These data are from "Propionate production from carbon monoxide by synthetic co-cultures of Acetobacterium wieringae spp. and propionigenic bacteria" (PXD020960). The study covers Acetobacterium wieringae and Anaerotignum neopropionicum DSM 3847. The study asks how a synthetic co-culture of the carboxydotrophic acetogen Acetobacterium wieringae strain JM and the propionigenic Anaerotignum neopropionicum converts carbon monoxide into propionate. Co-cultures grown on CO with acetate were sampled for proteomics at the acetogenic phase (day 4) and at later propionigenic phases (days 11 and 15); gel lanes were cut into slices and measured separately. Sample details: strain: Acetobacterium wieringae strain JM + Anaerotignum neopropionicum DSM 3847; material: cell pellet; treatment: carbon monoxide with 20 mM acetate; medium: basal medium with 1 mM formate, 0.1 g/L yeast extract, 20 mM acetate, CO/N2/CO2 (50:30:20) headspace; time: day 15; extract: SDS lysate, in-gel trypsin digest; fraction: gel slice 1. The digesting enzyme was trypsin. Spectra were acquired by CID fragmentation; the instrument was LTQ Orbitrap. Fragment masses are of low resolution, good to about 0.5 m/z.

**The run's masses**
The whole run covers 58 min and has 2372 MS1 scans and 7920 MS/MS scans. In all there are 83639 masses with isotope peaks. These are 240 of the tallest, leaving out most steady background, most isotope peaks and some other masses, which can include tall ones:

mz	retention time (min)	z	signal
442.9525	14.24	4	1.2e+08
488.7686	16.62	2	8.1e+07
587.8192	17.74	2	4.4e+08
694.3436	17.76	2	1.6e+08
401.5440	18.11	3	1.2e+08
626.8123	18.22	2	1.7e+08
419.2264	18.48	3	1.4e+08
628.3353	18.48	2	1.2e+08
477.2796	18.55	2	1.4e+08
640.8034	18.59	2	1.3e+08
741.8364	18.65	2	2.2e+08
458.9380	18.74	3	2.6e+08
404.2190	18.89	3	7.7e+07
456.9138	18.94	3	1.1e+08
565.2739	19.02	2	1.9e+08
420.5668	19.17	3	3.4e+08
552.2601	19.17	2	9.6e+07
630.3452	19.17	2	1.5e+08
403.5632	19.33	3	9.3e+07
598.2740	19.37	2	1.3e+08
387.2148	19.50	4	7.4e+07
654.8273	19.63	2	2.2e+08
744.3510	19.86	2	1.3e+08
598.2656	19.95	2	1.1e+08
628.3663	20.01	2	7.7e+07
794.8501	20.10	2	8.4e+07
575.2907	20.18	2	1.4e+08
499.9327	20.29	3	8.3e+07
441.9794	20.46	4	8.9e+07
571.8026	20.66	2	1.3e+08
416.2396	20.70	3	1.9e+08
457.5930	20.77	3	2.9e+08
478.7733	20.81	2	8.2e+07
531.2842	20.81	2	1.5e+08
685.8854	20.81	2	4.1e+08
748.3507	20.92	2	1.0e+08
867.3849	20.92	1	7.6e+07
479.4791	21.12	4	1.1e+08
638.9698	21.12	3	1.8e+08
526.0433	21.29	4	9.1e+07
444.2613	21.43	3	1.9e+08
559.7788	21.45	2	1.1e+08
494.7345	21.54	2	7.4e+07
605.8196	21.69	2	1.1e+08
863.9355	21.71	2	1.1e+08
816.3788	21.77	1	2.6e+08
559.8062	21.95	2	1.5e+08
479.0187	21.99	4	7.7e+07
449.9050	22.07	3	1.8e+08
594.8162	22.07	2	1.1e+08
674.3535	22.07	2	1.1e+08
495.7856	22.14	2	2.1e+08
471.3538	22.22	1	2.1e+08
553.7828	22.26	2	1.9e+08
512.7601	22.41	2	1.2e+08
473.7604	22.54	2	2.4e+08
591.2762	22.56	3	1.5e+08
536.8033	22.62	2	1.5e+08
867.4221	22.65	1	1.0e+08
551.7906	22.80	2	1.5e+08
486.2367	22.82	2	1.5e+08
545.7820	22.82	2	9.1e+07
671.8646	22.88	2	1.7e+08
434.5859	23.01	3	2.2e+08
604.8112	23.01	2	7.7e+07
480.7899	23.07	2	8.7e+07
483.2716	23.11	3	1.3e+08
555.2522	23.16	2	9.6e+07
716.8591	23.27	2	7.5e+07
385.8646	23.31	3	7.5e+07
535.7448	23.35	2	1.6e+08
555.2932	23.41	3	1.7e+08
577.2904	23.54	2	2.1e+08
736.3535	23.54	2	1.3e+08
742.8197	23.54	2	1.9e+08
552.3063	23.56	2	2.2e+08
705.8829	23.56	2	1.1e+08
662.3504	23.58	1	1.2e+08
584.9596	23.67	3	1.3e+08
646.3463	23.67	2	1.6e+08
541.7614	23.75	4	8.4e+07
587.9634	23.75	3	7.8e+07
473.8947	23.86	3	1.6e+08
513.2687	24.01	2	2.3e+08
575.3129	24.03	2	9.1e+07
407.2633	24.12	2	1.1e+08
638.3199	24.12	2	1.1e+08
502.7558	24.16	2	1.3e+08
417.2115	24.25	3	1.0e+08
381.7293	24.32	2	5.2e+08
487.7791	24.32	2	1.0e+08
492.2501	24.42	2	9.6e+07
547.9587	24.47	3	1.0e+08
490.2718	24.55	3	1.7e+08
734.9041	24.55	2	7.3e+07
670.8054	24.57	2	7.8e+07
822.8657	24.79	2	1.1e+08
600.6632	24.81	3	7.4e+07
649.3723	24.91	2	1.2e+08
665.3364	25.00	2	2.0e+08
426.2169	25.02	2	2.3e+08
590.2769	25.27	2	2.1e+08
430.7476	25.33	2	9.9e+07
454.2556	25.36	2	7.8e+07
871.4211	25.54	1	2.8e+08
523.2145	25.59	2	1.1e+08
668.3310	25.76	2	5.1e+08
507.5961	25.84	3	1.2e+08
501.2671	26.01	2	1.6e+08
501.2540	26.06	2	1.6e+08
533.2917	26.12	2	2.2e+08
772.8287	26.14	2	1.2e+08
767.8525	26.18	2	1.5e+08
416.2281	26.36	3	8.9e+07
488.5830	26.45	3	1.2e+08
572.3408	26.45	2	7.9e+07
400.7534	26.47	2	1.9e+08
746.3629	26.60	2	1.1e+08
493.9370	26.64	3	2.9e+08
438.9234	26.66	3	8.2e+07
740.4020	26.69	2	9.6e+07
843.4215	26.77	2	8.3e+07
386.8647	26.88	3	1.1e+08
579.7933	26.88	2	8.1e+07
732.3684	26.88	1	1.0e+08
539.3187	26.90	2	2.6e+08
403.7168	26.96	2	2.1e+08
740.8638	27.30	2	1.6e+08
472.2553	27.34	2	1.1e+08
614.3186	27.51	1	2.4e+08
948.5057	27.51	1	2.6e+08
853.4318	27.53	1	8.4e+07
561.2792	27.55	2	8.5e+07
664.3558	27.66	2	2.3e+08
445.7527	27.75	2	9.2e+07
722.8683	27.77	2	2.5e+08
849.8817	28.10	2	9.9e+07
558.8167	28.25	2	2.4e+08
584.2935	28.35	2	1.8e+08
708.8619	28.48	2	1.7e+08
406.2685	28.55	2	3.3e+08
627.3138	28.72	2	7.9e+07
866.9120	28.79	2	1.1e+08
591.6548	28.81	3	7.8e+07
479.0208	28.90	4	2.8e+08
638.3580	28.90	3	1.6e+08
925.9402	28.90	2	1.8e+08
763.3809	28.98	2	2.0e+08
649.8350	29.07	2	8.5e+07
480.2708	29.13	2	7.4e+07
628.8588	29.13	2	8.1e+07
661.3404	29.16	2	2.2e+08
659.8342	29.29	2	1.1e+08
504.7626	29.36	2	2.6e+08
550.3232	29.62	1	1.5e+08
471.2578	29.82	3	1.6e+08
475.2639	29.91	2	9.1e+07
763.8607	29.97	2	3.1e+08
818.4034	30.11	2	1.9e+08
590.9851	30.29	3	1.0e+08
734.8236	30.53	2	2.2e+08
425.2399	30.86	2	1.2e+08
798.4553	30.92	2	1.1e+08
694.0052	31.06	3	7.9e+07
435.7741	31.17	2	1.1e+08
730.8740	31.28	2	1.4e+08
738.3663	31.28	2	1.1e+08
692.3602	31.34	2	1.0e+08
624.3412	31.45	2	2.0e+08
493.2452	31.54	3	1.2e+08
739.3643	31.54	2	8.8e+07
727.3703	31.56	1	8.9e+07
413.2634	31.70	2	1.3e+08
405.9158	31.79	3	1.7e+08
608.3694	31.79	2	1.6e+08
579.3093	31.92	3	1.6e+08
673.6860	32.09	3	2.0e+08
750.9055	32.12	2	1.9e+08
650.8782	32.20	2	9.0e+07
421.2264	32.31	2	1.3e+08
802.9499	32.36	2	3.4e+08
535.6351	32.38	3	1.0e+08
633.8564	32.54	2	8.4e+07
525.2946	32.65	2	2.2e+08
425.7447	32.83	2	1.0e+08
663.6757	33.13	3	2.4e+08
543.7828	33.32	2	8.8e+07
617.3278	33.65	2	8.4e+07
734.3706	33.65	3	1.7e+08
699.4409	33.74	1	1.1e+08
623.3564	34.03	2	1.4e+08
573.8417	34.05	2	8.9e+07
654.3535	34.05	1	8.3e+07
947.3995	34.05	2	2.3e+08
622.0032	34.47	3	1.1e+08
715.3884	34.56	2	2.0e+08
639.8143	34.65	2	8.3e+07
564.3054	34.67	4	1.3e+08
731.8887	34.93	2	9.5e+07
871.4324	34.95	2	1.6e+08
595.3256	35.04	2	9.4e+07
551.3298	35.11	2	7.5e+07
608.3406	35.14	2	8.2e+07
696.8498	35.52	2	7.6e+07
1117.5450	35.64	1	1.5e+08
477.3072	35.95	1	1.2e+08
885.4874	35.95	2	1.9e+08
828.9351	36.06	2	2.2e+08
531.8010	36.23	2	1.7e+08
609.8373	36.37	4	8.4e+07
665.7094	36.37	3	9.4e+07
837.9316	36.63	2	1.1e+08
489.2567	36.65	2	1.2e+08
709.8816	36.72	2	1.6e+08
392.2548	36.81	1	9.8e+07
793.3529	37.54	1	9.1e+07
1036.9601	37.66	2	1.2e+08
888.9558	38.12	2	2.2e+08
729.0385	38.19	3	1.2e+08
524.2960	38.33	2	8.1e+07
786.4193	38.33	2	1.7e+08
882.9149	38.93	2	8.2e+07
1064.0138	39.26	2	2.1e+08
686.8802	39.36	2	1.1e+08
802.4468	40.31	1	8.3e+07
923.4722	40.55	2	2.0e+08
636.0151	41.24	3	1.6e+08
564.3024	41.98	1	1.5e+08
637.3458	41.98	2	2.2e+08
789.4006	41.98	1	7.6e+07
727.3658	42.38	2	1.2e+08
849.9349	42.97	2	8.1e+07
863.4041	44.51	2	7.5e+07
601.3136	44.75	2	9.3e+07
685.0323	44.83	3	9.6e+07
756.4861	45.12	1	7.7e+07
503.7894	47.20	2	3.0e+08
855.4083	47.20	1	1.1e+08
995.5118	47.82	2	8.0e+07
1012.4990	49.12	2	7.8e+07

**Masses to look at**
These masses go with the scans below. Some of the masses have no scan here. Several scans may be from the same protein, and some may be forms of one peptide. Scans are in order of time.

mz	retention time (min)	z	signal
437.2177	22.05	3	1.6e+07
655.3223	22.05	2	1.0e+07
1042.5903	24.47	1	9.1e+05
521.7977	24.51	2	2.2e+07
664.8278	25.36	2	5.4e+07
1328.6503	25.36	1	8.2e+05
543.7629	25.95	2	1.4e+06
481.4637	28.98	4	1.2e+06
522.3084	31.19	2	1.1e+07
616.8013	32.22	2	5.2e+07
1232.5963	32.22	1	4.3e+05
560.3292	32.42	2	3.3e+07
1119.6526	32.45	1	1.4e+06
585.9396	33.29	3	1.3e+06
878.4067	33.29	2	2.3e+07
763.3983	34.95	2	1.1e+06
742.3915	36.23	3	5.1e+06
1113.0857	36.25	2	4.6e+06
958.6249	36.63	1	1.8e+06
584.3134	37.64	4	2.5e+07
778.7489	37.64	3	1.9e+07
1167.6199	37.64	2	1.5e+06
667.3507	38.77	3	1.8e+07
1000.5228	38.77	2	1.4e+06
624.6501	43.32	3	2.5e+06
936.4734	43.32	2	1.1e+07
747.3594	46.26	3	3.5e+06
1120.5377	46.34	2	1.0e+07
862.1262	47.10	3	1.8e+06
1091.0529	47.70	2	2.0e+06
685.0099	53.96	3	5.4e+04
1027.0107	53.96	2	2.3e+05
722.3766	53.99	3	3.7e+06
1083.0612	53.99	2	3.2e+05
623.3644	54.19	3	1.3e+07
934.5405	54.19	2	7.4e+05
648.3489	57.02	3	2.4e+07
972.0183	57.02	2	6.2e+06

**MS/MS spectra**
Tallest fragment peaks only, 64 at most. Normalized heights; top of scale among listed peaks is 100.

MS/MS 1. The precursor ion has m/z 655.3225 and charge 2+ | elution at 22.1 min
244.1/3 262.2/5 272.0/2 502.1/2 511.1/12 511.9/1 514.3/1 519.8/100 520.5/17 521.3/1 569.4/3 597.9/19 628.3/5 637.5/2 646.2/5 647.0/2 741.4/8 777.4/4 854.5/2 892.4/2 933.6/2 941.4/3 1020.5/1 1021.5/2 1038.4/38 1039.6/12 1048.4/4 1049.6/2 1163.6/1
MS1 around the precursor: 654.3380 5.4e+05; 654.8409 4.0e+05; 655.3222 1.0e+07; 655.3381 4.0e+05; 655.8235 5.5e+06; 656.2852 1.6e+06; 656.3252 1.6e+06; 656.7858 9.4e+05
Fragment annotation:
y2 262.2
y4 514.3
y5 628.3
y6 741.4
y7 854.5
y8 941.4
y9 1038.4
y9(2+) 519.8
y11(2+) 597.9
b10 1048.4
b11 1163.6
y9-18(2+) 511.1
prec-18(2+) 646.2
y9 iso1 1039.6
Likeliest peptide: DGVPSIINHDDK (very high, 99%)

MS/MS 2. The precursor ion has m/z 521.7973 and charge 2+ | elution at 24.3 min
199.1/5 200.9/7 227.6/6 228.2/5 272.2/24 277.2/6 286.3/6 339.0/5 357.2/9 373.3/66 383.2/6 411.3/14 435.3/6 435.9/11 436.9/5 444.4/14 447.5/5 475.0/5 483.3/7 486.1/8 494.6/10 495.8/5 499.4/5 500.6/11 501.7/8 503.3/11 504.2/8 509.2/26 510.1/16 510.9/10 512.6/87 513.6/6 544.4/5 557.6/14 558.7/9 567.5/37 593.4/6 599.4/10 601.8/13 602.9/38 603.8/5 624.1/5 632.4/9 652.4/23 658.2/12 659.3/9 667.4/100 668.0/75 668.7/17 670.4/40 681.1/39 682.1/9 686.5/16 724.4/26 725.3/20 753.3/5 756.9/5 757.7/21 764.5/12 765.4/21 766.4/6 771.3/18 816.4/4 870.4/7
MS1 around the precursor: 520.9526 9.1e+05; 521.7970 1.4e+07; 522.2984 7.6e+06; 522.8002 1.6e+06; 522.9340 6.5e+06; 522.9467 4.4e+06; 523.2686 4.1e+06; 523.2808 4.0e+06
Fragment annotation:
y2 272.2
y3 373.3
y4 444.4
y6 686.5
y8(2+) 435.9
b3 286.3
b4 357.2
b6 599.4
b7 670.4
b7-18 652.4
prec-18(2+) 512.6
Likeliest peptide: TAIAELATPR (very high, 99%)

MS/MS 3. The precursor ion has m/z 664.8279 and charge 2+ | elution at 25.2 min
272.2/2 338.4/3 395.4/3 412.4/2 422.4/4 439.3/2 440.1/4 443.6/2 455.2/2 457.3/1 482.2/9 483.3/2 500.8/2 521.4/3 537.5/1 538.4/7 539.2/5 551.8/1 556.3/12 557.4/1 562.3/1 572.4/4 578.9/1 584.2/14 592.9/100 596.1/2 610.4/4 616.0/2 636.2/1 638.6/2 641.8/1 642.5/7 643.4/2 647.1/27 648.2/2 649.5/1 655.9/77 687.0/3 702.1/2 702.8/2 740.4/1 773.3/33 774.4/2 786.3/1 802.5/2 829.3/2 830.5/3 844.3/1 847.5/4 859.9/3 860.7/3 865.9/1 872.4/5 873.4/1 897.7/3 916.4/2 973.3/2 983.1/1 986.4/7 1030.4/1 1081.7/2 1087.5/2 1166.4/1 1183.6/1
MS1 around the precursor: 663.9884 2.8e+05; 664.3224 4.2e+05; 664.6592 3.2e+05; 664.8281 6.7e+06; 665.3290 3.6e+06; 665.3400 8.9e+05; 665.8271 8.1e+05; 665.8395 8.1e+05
Fragment annotation:
y3 395.4
y4 482.2
y5 610.4
y6 773.3
y7 872.4
y8 986.4
y9 1087.5
y10(2+) 592.9
b6 556.3
b8 847.5
b10 1081.7
b5-17 440.1
b6-18 538.4
b8-17 830.5
b9-18 916.4
y10-18(2+) or y10-17(2+) 584.2
prec-18(2+) 655.9
y4 iso1 483.3
b6 iso1 557.4
y6 iso1 774.4
y7 iso1 873.4
Likeliest peptide: GSPTNVYQSFTK (very high, 99%)

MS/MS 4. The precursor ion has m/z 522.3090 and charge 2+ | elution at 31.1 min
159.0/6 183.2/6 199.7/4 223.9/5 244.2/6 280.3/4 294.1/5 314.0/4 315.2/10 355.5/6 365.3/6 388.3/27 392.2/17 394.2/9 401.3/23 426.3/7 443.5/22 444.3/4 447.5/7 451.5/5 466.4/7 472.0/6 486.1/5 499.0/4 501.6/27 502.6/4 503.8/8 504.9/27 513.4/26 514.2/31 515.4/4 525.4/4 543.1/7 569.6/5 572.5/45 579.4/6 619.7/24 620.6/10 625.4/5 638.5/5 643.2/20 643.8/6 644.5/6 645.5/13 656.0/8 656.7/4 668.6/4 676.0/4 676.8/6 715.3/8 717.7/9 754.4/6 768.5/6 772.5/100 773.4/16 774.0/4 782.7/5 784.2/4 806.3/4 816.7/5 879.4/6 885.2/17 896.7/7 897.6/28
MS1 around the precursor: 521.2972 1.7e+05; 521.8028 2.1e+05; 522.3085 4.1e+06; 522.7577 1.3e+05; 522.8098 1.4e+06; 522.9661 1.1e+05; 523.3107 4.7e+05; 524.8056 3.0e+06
Fragment annotation:
y3 388.3
y4 501.6
y5 572.5
y6 643.2
y7 772.5
y8(2+) 443.5
b2 159.0
b4 401.3
b9 897.6
y7-18 754.4
b6-18 525.4
b7-18 638.5
a3 244.2
prec-18(2+) 513.4
prec-17(2+) 514.2
y4 iso1 502.6
y7 iso1 773.4
Likeliest peptide: TGIEAALQLK (very high, 99%)

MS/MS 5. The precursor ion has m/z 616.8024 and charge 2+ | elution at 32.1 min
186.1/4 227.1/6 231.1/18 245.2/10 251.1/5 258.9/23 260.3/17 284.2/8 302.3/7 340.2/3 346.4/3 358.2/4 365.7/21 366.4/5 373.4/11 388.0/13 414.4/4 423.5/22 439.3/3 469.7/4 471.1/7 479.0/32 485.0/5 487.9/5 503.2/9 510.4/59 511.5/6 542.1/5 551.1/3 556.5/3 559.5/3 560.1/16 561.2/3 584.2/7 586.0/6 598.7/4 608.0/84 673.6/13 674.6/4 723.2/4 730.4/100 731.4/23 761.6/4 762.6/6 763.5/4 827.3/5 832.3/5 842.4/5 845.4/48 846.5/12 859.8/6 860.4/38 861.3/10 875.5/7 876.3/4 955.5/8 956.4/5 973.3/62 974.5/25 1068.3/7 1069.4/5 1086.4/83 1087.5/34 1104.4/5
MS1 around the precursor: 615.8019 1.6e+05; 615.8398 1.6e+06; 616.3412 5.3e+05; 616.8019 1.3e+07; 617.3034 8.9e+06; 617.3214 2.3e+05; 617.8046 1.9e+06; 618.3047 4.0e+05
Fragment annotation:
y2 260.3
y3 373.4
y4 510.4
y5 673.6
y6 730.4
y6(2+) 365.7
y7 845.4
y7(2+) 423.5
b2 258.9
b3 388.0
b4 503.2
b5 560.1
b6 723.2
b7 860.4
b8 973.3
b9 1086.4
y7-18 827.3
b5-18 542.1
b7-18 842.4
b8-18 955.5
b9-18 1068.3
a2 231.1
a7 832.3
prec-18(2+) 608.0
y4 iso1 511.5
b5 iso1 561.2
y5 iso1 674.6
y6 iso1 731.4
y7 iso1 846.5
b7 iso1 861.3
b9 iso1 1087.5
Likeliest peptide: (pyro)-QFEDGYHIIK (very high, 99%)

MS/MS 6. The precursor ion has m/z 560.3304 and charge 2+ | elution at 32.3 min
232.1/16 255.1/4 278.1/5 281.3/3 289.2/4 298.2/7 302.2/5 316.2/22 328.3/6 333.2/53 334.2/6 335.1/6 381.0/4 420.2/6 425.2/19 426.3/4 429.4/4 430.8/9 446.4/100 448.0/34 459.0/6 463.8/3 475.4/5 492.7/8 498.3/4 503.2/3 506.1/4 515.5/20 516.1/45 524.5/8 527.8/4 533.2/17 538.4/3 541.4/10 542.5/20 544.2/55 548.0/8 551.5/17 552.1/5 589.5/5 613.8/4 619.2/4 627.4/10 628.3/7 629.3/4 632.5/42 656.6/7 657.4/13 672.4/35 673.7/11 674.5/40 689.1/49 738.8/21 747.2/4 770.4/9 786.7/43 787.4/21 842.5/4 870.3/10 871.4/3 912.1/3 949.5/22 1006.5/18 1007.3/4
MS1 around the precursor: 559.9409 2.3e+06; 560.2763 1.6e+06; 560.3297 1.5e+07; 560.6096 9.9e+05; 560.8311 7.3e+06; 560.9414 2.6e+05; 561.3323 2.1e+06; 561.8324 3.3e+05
Fragment annotation:
y2 232.1
y3 333.2
y4 446.4
y6 672.4
y7 786.7
y8 949.5
y8(2+) 475.4
y9 1006.5
b4 448.0
b6 674.5
b7 787.4
y5-18 541.4
y5-17 542.5
b6-17 657.4
b7-17 770.4
a4 420.2
b3-18 or y3-17 316.2
prec-18(2+) 551.5
y9 iso1 1007.3
Likeliest peptide: IGYNIIITGR (very high, 99%)

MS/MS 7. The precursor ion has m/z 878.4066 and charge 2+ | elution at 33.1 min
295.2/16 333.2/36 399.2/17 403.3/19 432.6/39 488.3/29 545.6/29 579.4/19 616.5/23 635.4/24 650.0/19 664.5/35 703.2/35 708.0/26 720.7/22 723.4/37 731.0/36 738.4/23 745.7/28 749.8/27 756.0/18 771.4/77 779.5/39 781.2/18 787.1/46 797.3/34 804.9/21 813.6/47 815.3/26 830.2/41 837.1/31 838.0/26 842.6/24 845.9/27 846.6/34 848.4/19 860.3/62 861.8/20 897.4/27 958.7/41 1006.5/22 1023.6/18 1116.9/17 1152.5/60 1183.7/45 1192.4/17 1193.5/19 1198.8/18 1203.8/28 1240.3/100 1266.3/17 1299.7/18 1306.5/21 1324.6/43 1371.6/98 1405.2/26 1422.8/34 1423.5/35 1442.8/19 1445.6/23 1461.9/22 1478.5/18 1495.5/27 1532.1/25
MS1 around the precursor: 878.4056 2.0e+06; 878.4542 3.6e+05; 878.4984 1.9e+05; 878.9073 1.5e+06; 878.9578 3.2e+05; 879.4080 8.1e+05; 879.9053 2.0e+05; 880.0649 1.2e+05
Fragment annotation:
y3 333.2
y5 545.6
y7 779.5
y9 1023.6
y10 1183.7
y11 1240.3
y12 1371.6
y13 1442.8
b8 848.4
b12 1324.6
b13 1423.5
y9-17 1006.5
b11-18 1193.5
b12-18 1306.5
a5 488.3
Likeliest peptide: EALAMGC(cam)DEAYLVSAR (very high, 99%)

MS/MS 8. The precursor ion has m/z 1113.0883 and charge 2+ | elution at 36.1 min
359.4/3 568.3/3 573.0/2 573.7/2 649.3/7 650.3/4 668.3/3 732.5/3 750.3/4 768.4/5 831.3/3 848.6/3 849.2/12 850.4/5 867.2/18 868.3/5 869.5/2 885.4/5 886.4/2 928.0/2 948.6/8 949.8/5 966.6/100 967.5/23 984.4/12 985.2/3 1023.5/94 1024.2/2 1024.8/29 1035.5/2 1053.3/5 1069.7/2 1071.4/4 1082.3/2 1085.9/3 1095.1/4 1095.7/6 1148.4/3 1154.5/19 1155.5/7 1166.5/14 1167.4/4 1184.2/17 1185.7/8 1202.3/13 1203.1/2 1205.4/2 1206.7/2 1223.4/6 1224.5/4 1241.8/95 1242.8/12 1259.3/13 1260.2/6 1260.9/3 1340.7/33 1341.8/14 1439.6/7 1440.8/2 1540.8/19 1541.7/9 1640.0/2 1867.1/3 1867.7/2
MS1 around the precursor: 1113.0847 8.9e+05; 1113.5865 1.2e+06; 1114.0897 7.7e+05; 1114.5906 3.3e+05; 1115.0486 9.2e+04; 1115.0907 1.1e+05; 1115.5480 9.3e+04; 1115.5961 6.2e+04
Fragment annotation:
y3 359.4
y9 966.6
y10 1023.5
y11 1154.5
y12 1241.8
y13 1340.7
y14 1439.6
y15 1540.8
y16 1640.0
y19(2+) 928.0
b9 885.4
b10 984.4
b11 1071.4
b12 1202.3
b13 1259.3
b19 1867.1
y9-18 948.6
b6-18 568.3
b7-17 668.3
b8-18 768.4
b9-18 867.2
b12-17 1185.7
b9 iso1 886.4
y9-18 iso1 949.8
b10 iso1 985.2
y11 iso1 1155.5
y12 iso1 1242.8
b13 iso1 1260.2
y13 iso1 1341.8
y14 iso1 1440.8
y15 iso1 1541.7
Likeliest peptide: EQLGGTVTVVSMGPPQADVALR (very high, 99%)

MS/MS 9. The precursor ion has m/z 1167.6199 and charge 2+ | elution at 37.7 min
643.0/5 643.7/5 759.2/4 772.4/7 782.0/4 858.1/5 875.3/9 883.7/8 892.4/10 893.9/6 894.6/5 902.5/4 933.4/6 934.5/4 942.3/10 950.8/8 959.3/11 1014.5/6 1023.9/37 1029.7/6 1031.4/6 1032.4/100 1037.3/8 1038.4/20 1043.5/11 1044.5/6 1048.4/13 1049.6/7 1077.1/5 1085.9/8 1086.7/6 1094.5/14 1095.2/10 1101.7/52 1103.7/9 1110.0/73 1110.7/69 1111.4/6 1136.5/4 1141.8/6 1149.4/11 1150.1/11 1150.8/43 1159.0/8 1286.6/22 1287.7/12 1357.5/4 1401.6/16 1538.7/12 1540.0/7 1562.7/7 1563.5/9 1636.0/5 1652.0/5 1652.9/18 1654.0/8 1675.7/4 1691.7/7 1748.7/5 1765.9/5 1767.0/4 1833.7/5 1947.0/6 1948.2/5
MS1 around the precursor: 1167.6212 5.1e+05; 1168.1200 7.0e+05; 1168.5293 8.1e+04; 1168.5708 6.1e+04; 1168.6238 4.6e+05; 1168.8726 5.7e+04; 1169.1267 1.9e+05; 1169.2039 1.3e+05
Relative to scan 1, the neutral mass is about 1024.59 Da heavier. Shared peaks include scan 1's b10. Shifted by that mass, divided by the ion's charge: scan 1's y2 to 1286.6 (y12 here), y4 to 1538.7 (y14 here), y5 to 1652.9 (y15 here), y6 to 1765.9 (y16 here), y9(2+) to 1032.4 (y19(2+) here).
Fragment annotation:
y7 772.4
y10 1043.5
y12 1286.6
y13 1401.6
y14 1538.7
y15 1652.9
y16 1765.9
y16(2+) 883.7
y19(2+) 1032.4
y21(2+) 1110.0
b9 933.4
b10 1048.4
b15 1562.7
b16 1691.7
b18 1833.7
b19 1947.0
b21(2+) 1094.5
b10-17 1031.4
b9 iso1 934.5
y10 iso1 1044.5
b10 iso1 1049.6
y12 iso1 1287.7
y15 iso1 1654.0
y16 iso1 1767.0
b19 iso1 1948.2
Likeliest peptide: DGVPSIINHDDKTGIEAALQLK (very high, 99%)

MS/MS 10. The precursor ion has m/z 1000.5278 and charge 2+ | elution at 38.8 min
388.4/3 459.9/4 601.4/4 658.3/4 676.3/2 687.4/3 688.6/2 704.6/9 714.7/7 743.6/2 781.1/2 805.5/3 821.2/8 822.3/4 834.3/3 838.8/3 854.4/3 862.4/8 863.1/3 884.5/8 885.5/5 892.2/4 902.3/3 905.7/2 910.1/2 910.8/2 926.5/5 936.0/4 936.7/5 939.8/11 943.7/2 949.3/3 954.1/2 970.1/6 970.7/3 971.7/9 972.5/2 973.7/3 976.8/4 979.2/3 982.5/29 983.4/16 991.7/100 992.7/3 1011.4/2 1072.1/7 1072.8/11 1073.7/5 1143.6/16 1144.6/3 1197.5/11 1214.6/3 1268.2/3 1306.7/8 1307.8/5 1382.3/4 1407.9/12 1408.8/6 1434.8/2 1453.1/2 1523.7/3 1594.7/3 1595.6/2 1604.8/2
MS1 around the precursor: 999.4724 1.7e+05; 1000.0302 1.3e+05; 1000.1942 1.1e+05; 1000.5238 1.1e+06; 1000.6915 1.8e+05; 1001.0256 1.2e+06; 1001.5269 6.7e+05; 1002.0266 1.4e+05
Fragment annotation:
y3 388.4
y6 601.4
y7 714.7
y9 884.5
y10 971.7
y11 1072.8
y12 1143.6
y13 1306.7
y14 1407.9
y14(2+) 704.6
y16(2+) 805.5
y18(2+) 862.4
y19(2+) 936.0
b7-18 676.3
b10-18 1011.4
b16-18 1523.7
b17-18 1594.7
prec-18(2+) 991.7
y9 iso1 885.5
y11 iso1 1073.7
y12 iso1 1144.6
y13 iso1 1307.8
y14 iso1 1408.8
b17-18 iso1 1595.6
Likeliest peptide: EFGGSDTYATSGILAAALKK (very high, 99%)

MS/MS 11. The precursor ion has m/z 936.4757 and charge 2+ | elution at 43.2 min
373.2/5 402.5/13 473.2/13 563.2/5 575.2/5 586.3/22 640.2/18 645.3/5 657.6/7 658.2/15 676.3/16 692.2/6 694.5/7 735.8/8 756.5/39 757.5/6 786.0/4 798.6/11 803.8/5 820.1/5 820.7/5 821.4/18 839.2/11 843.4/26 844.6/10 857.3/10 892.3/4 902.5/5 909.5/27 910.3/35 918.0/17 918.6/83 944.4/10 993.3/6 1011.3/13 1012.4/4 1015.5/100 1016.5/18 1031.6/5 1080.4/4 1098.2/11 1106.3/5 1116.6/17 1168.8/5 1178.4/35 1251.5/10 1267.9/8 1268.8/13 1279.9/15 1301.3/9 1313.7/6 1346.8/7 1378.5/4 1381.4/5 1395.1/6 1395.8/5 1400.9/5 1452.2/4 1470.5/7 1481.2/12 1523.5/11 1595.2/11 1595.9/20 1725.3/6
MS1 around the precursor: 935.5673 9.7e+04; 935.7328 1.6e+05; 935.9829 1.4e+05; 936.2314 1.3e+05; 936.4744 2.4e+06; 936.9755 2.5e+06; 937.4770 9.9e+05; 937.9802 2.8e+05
Compared with scan 10, this peptide measures about 128.10 Da lighter. Shifted by that mass: scan 10's y6 to 473.2 (y5 here), y7 to 586.3 (y6 here), y9 to 756.5 (y8 here), y10 to 843.4 (y9 here), y11 to 944.4 (y10 here).
Fragment annotation:
y4 402.5
y5 473.2
y6 586.3
y8 756.5
y9 843.4
y10 944.4
y11 1015.5
y12 1178.4
y13 1279.9
y13(2+) 640.2
y17 1595.9
y17(2+) 798.6
b8 857.3
b11 1116.6
b15 1470.5
b4-18 373.2
b6-18 575.2
b7-18 676.3
b8-18 839.2
b9-18 910.3
b10-18 1011.3
b11-18 1098.2
b16-18 1523.5
y8 iso1 757.5
y9 iso1 844.6
b10-18 iso1 1012.4
y11 iso1 1016.5
Likeliest peptide: EFGGSDTYATSGILAAALK (very high, 99%)

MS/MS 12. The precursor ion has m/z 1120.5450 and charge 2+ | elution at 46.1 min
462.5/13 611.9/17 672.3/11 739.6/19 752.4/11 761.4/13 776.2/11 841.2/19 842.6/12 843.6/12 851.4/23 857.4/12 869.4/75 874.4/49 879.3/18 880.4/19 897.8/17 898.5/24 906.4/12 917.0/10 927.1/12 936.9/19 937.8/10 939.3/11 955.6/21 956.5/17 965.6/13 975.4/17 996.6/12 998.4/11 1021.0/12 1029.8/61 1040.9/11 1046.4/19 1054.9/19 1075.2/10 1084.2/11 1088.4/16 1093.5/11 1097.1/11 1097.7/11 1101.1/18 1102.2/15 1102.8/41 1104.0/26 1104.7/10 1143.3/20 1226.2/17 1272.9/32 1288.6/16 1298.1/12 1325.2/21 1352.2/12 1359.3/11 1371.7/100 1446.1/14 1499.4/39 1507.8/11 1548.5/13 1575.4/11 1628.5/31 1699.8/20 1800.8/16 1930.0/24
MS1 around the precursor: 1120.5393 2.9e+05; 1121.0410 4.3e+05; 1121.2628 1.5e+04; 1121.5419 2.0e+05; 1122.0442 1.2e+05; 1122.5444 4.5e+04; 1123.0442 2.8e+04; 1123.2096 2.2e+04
Fragment annotation:
y5 611.9
y7 869.4
y9 1097.1
y10 1226.2
y11 1325.2
y13 1575.4
b7 752.4
b10 1143.3
b12 1371.7
b13 1499.4
b14 1628.5
b15 1699.8
b16 1800.8
Likeliest peptide: LQVPQVSYVEEVQEATEEY (high, 90%)

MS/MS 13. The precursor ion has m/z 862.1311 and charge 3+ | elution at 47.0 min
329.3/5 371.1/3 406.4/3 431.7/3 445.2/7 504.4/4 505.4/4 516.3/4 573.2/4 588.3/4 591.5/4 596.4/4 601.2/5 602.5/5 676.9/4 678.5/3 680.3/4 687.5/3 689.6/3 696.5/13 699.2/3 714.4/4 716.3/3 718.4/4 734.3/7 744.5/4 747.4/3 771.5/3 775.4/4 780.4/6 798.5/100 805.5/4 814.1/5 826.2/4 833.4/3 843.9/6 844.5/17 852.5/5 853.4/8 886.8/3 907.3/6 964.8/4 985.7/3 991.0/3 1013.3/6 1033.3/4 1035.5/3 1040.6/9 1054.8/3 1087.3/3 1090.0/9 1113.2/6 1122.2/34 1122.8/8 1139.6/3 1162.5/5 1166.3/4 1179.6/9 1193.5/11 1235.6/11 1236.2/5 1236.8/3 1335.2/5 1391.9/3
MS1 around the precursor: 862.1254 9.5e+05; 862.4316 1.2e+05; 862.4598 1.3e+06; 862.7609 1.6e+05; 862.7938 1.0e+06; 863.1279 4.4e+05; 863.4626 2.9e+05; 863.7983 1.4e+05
Fragment annotation: no assignments
Likeliest peptide: unidentified

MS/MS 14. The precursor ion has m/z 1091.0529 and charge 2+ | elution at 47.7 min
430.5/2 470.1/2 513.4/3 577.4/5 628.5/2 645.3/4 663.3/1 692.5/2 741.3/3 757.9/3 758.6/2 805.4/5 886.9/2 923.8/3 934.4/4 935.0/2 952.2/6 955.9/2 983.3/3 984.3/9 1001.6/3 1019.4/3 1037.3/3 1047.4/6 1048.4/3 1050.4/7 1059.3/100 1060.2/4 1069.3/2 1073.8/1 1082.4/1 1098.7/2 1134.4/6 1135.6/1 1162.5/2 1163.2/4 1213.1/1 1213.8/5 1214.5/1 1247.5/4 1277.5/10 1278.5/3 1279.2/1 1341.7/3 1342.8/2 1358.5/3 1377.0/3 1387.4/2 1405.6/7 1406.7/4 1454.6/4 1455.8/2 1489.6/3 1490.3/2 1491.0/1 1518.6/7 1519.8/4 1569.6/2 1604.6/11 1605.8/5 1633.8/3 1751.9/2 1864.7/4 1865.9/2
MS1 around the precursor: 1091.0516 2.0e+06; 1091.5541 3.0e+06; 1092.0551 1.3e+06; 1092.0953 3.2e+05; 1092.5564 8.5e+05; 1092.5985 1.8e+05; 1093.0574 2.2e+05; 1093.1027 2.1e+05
Fragment annotation:
y5 577.4
y7 805.4
y8 934.4
y9 1047.4
y10 1162.5
y11 1277.5
y12 1405.6
y13 1518.6
y14 1633.8
y17(2+) 984.3
b9 1019.4
b10 1134.4
b11 1247.5
b13 1489.6
b14 1604.6
b16 1864.7
b6-18 645.3
b12-18 1358.5
y9 iso1 1048.4
b10 iso1 1135.6
y11 iso1 1278.5
y12 iso1 1406.7
y13 iso1 1519.8
b14 iso1 1605.8
Likeliest peptide: TLGFEDLKDDLELDM(ox)IGLK (very high, 99%)

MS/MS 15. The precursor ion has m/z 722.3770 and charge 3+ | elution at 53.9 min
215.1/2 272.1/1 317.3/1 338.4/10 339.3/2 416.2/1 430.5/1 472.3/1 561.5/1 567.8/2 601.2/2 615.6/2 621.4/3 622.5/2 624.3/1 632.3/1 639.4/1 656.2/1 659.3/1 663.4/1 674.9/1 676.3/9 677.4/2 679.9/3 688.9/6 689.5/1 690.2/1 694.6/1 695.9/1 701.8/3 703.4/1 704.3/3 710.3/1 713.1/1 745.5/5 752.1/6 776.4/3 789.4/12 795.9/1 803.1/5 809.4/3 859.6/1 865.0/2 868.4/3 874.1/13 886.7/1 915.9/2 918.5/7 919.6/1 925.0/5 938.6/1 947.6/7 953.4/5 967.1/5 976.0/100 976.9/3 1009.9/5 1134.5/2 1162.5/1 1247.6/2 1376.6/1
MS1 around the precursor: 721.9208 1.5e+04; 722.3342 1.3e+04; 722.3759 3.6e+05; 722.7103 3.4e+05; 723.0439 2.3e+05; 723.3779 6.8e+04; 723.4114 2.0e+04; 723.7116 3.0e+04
Against scan 14, the neutral mass is about 15.98 Da lighter. Recurring here: that scan's b10. Shifted by that mass, divided by the ion's charge: scan 14's y7 to 789.4, y8 to 918.5, y17(2+) to 976.0.
Fragment annotation:
y6 676.3
y6(2+) 338.4
y7 789.4
y8 918.5
y13(2+) 752.1
y14(2+) 809.4
y15(2+) 874.1
y16(2+) 947.6
y17(2+) 976.0
b7 776.4
b10 1134.5
b13(2+) 745.5
b14(2+) 803.1
b15(2+) 868.4
b16(2+) 925.0
b17(2+) 953.4
b18(2+) 1009.9
y17-18(2+) 967.1
b12-18(2+) 679.9
y6 iso1 677.4
y8 iso1 919.6
Likeliest peptide: TLGFEDLKDDLELDMIGLK (very high, 99%)

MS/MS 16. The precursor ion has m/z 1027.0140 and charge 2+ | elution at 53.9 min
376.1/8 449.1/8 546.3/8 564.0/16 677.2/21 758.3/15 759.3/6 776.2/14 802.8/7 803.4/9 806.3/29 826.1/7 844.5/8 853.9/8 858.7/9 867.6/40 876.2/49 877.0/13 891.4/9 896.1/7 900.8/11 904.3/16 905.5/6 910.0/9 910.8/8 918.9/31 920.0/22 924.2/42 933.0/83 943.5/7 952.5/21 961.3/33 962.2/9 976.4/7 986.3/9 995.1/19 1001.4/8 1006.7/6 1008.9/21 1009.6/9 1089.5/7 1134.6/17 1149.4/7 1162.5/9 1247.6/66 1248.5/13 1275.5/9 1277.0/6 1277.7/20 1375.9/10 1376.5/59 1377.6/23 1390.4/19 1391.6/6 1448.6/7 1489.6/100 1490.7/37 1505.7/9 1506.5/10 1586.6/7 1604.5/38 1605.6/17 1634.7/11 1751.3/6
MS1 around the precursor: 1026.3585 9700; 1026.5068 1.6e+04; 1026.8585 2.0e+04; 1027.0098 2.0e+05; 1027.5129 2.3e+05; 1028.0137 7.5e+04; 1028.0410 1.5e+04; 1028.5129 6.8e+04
Relative to scan 14, the neutral mass is about 128.08 Da lighter. The peaks in common include scan 14's b10, b11, b13 and b14. Moved by the same mass: scan 14's y5 to 449.1 (y4 here), y7 to 677.2 (y6 here), y8 to 806.3 (y7 here), y11 to 1149.4 (y10 here), y12 to 1277.7 (y11 here).
Fragment annotation:
y4 449.1
y5 564.0
y6 677.2
y7 806.3
y10 1149.4
y11 1277.7
y12 1390.4
y13 1505.7
y14 1634.7
y15(2+) 891.4
y17(2+) 976.4
b7 776.2
b8 904.3
b10 1134.6
b11 1247.6
b12 1376.5
b13 1489.6
b14 1604.5
b14(2+) 802.8
b16(2+) 933.0
b17(2+) 961.3
y5-18 546.3
b7-18 758.3
b9-18 1001.4
b14-18 1586.6
b15(2+) or a8 876.2
b7-18 iso1 759.3
b11 iso1 1248.5
b12 iso1 1377.6
y12 iso1 1391.6
b13 iso1 1490.7
b14 iso1 1605.6
Likeliest peptide: TLGFEDLKDDLELDM(ox)IGL (high, 90%)

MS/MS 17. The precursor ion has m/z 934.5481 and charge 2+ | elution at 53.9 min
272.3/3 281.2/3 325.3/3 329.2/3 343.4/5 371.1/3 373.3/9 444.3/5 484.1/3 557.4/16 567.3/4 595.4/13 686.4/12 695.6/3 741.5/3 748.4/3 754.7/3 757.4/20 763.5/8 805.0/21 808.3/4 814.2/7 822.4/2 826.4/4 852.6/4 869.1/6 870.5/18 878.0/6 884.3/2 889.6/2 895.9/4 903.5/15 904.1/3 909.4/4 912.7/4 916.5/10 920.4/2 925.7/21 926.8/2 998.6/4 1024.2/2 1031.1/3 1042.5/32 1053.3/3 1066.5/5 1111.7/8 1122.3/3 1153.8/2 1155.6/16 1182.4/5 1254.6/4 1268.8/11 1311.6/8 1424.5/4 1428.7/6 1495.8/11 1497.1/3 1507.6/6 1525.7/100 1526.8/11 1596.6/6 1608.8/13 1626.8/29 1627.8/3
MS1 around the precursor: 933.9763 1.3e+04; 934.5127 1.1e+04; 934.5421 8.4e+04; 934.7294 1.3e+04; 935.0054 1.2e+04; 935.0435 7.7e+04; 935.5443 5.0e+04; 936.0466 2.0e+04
Compared with scan 2, the neutral mass is about 825.50 Da heavier. Shared peaks include scan 2's y2, y3, y4 and y6. Moved by the same mass: scan 2's b3 to 1111.7 (b10 here), b7 to 1495.8 (b14 here).
Fragment annotation:
y2 272.3
y3 373.3
y4 444.3
y5 557.4
y6 686.4
y7 757.4
y8 870.5
y10 1042.5
y11 1155.6
y12 1268.8
y13 1428.7
y14 1525.7
y14(2+) 763.5
y15 1626.8
y15(2+) 814.2
y16(2+) 878.0
b3 343.4
b7 826.4
b9 998.6
b10 1111.7
b12 1311.6
b14 1495.8
y15-18 1608.8
y15-18(2+) 805.0
b3-18 325.3
b7-18 808.3
b8-18 909.4
prec-18(2+) 925.7
y14 iso1 1526.8
y15 iso1 1627.8
Likeliest peptide: IKTPC(cam)LLTAIAELATPR (high, 90%)

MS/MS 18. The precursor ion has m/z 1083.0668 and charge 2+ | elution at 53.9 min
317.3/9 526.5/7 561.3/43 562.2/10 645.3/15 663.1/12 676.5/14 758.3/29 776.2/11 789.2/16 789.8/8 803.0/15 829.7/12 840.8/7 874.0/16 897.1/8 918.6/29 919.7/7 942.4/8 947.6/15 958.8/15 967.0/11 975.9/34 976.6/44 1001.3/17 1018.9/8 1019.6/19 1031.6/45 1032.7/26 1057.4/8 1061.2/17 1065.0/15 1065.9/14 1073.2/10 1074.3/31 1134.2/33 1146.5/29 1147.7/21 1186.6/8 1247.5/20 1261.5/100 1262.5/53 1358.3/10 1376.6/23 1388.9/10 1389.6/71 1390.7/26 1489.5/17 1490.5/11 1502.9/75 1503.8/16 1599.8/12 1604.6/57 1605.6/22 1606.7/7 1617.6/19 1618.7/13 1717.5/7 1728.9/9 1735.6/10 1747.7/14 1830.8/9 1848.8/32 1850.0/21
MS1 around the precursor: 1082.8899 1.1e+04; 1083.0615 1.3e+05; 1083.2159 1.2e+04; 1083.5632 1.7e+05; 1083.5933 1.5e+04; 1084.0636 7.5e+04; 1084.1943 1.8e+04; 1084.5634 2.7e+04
Same neutral mass as scan 15, in a different charge state and at about the same time. The peaks in common include that scan's b10, b14(2+), y6, y7, y8, y15(2+), y16(2+) and y17(2+).
Fragment annotation:
y3 317.3
y5 561.3
y6 676.5
y7 789.2
y8 918.6
y9 1031.6
y10 1146.5
y11 1261.5
y12 1389.6
y13 1502.9
y14 1617.6
y15(2+) 874.0
y16(2+) 947.6
y17(2+) 975.9
b6 663.1
b7 776.2
b9 1019.6
b10 1134.2
b11 1247.5
b12 1376.6
b13 1489.5
b14 1604.6
b14(2+) 803.0
b15 1735.6
b16 1848.8
y14-18 1599.8
y17-18(2+) 967.0
b6-18 645.3
b7-18 758.3
b15-18 1717.5
b16-18 1830.8
prec-18(2+) 1074.3
y5 iso1 562.2
y8 iso1 919.7
y9 iso1 1032.7
y11 iso1 1262.5
y12 iso1 1390.7
b13 iso1 1490.5
y13 iso1 1503.8
b14 iso1 1605.6
y14 iso1 1618.7
b16 iso1 1850.0
Likeliest peptide: TLGFEDLKDDLELDMIGLK (high, 90%)

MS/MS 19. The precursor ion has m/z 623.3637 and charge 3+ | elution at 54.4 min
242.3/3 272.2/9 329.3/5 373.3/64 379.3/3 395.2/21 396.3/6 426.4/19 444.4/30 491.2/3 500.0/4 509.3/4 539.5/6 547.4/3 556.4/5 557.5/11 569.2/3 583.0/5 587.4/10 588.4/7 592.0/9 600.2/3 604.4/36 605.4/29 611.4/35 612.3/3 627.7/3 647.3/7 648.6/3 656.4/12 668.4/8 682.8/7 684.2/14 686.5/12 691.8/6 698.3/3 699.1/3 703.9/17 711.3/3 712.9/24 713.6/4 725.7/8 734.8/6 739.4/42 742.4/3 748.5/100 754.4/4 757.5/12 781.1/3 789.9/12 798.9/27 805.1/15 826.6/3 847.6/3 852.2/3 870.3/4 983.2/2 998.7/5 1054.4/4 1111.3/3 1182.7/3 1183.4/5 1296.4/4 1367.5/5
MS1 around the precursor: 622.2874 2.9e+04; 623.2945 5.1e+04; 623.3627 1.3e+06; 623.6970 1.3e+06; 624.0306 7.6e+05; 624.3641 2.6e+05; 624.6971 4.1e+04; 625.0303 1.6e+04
The same neutral mass as scan 17, in a different charge state. Shared peaks include that scan's b7, b9, y2, y3, y4, y5, y6 and y7.
Fragment annotation:
y2 272.2
y3 373.3
y4 444.4
y5 557.5
y6 686.5
y7 757.5
y7(2+) 379.3
b2 242.3
b6 713.6
b7 826.6
b9 998.7
b9(2+) 500.0
b10(2+) 556.4
b11 1182.7
b11(2+) 592.0
b12(2+) 656.4
b13(2+) 712.9
b14(2+) 748.5
b15(2+) 798.9
b16(2+) 847.6
y6-18 668.4
y15-18(2+) 805.1
b10-18(2+) 547.4
b11-18(2+) 583.0
b13-18(2+) 703.9
b14-18(2+) or y7-18 739.4
Likeliest peptide: IKTPC(cam)LLTAIAELATPR (very high, 99%)

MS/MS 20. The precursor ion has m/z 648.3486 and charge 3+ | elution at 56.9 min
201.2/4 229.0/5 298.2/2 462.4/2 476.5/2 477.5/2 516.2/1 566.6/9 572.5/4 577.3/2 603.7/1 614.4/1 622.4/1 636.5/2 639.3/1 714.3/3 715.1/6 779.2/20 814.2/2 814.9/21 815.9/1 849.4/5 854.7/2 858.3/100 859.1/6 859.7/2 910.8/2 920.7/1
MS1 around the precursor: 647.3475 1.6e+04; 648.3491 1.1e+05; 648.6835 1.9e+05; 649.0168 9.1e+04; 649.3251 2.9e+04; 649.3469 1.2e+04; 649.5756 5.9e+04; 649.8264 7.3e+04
Fragment annotation:
y13(2+) 714.3
y14(2+) 779.2
y15(2+) 814.9
y16(2+) 858.3
y16(3+) 572.5
b2 229.0
b5 516.2
y16-18(3+) 566.6
b16-18(2+) 854.7
Likeliest peptide: DLSAEEAVQAIIDKLEAK (high, 90%)

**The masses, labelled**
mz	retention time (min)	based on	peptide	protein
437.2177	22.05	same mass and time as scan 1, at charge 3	DGVPSIINHDDK	Electron transfer flavoprotein small subunit (A0A136WBL4)
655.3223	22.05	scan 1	DGVPSIINHDDK	Electron transfer flavoprotein small subunit (A0A136WBL4)
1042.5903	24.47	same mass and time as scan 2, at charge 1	TAIAELATPR	Electron transfer flavoprotein small subunit (A0A136WBL4)
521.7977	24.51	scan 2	TAIAELATPR	Electron transfer flavoprotein small subunit (A0A136WBL4)
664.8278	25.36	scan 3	GSPTNVYQSFTK	Electron transfer flavoprotein small subunit (A0A136WBL4)
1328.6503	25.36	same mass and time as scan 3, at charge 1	GSPTNVYQSFTK	Electron transfer flavoprotein small subunit (A0A136WBL4)
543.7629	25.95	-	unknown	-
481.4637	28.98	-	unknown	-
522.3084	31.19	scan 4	TGIEAALQLK	Electron transfer flavoprotein small subunit (A0A136WBL4)
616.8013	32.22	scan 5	(pyro)-QFEDGYHIIK	Electron transfer flavoprotein small subunit (A0A136WBL4)
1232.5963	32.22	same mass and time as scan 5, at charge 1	(pyro)-QFEDGYHIIK	Electron transfer flavoprotein small subunit (A0A136WBL4)
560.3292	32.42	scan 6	IGYNIIITGR	Electron transfer flavoprotein small subunit (A0A136WBL4)
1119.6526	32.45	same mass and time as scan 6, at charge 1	IGYNIIITGR	Electron transfer flavoprotein small subunit (A0A136WBL4)
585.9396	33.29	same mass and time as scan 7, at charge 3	EALAMGC(cam)DEAYLVSAR	Electron transfer flavoprotein small subunit (A0A136WBL4)
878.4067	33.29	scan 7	EALAMGC(cam)DEAYLVSAR	Electron transfer flavoprotein small subunit (A0A136WBL4)
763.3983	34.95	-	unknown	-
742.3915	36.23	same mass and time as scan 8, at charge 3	EQLGGTVTVVSMGPPQADVALR	Electron transfer flavoprotein small subunit (A0A136WBL4)
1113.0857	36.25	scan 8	EQLGGTVTVVSMGPPQADVALR	Electron transfer flavoprotein small subunit (A0A136WBL4)
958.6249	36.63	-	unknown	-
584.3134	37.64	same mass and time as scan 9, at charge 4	DGVPSIINHDDKTGIEAALQLK	Electron transfer flavoprotein small subunit (A0A136WBL4)
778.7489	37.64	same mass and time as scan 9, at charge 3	DGVPSIINHDDKTGIEAALQLK	Electron transfer flavoprotein small subunit (A0A136WBL4)
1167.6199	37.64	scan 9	DGVPSIINHDDKTGIEAALQLK	Electron transfer flavoprotein small subunit (A0A136WBL4)
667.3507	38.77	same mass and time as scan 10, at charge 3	EFGGSDTYATSGILAAALKK	Electron transfer flavoprotein small subunit (A0A136WBL4)
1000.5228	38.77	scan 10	EFGGSDTYATSGILAAALKK	Electron transfer flavoprotein small subunit (A0A136WBL4)
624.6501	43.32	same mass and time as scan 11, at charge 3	EFGGSDTYATSGILAAALK	Electron transfer flavoprotein small subunit (A0A136WBL4)
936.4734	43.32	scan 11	EFGGSDTYATSGILAAALK	Electron transfer flavoprotein small subunit (A0A136WBL4)
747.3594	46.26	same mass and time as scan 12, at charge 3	LQVPQVSYVEEVQEATEEY	Electron transfer flavoprotein small subunit (A0A136WBL4)
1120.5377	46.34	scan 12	LQVPQVSYVEEVQEATEEY	Electron transfer flavoprotein small subunit (A0A136WBL4)
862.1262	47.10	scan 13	unknown	-
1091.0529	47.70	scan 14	TLGFEDLKDDLELDM(ox)IGLK	Electron transfer flavoprotein small subunit (A0A136WBL4)
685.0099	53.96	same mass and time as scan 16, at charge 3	TLGFEDLKDDLELDM(ox)IGL	Electron transfer flavoprotein small subunit (A0A136WBL4)
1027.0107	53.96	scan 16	TLGFEDLKDDLELDM(ox)IGL	Electron transfer flavoprotein small subunit (A0A136WBL4)
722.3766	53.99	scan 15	TLGFEDLKDDLELDMIGLK	Electron transfer flavoprotein small subunit (A0A136WBL4)
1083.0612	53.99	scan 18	TLGFEDLKDDLELDMIGLK	Electron transfer flavoprotein small subunit (A0A136WBL4)
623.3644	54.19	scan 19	IKTPC(cam)LLTAIAELATPR	Electron transfer flavoprotein small subunit (A0A136WBL4)
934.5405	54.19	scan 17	IKTPC(cam)LLTAIAELATPR	Electron transfer flavoprotein small subunit (A0A136WBL4)
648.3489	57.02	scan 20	DLSAEEAVQAIIDKLEAK	Electron transfer flavoprotein small subunit (A0A136WBL4)
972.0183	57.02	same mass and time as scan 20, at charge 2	DLSAEEAVQAIIDKLEAK	Electron transfer flavoprotein small subunit (A0A136WBL4)

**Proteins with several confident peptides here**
- Scans 1, 2, 3, 4, 5, 6, 7, 8, 9, 10, 11, 12, 14, 15, 16, 17, 18, 19 and 20: 16 peptides of Electron transfer flavoprotein small subunit (acrB_2, A0A136WBL4, Anaerotignum neopropionicum). These scans cover residues 28-117, 135-153, 159-185, 202-232 and 243-260 of its 263 residues.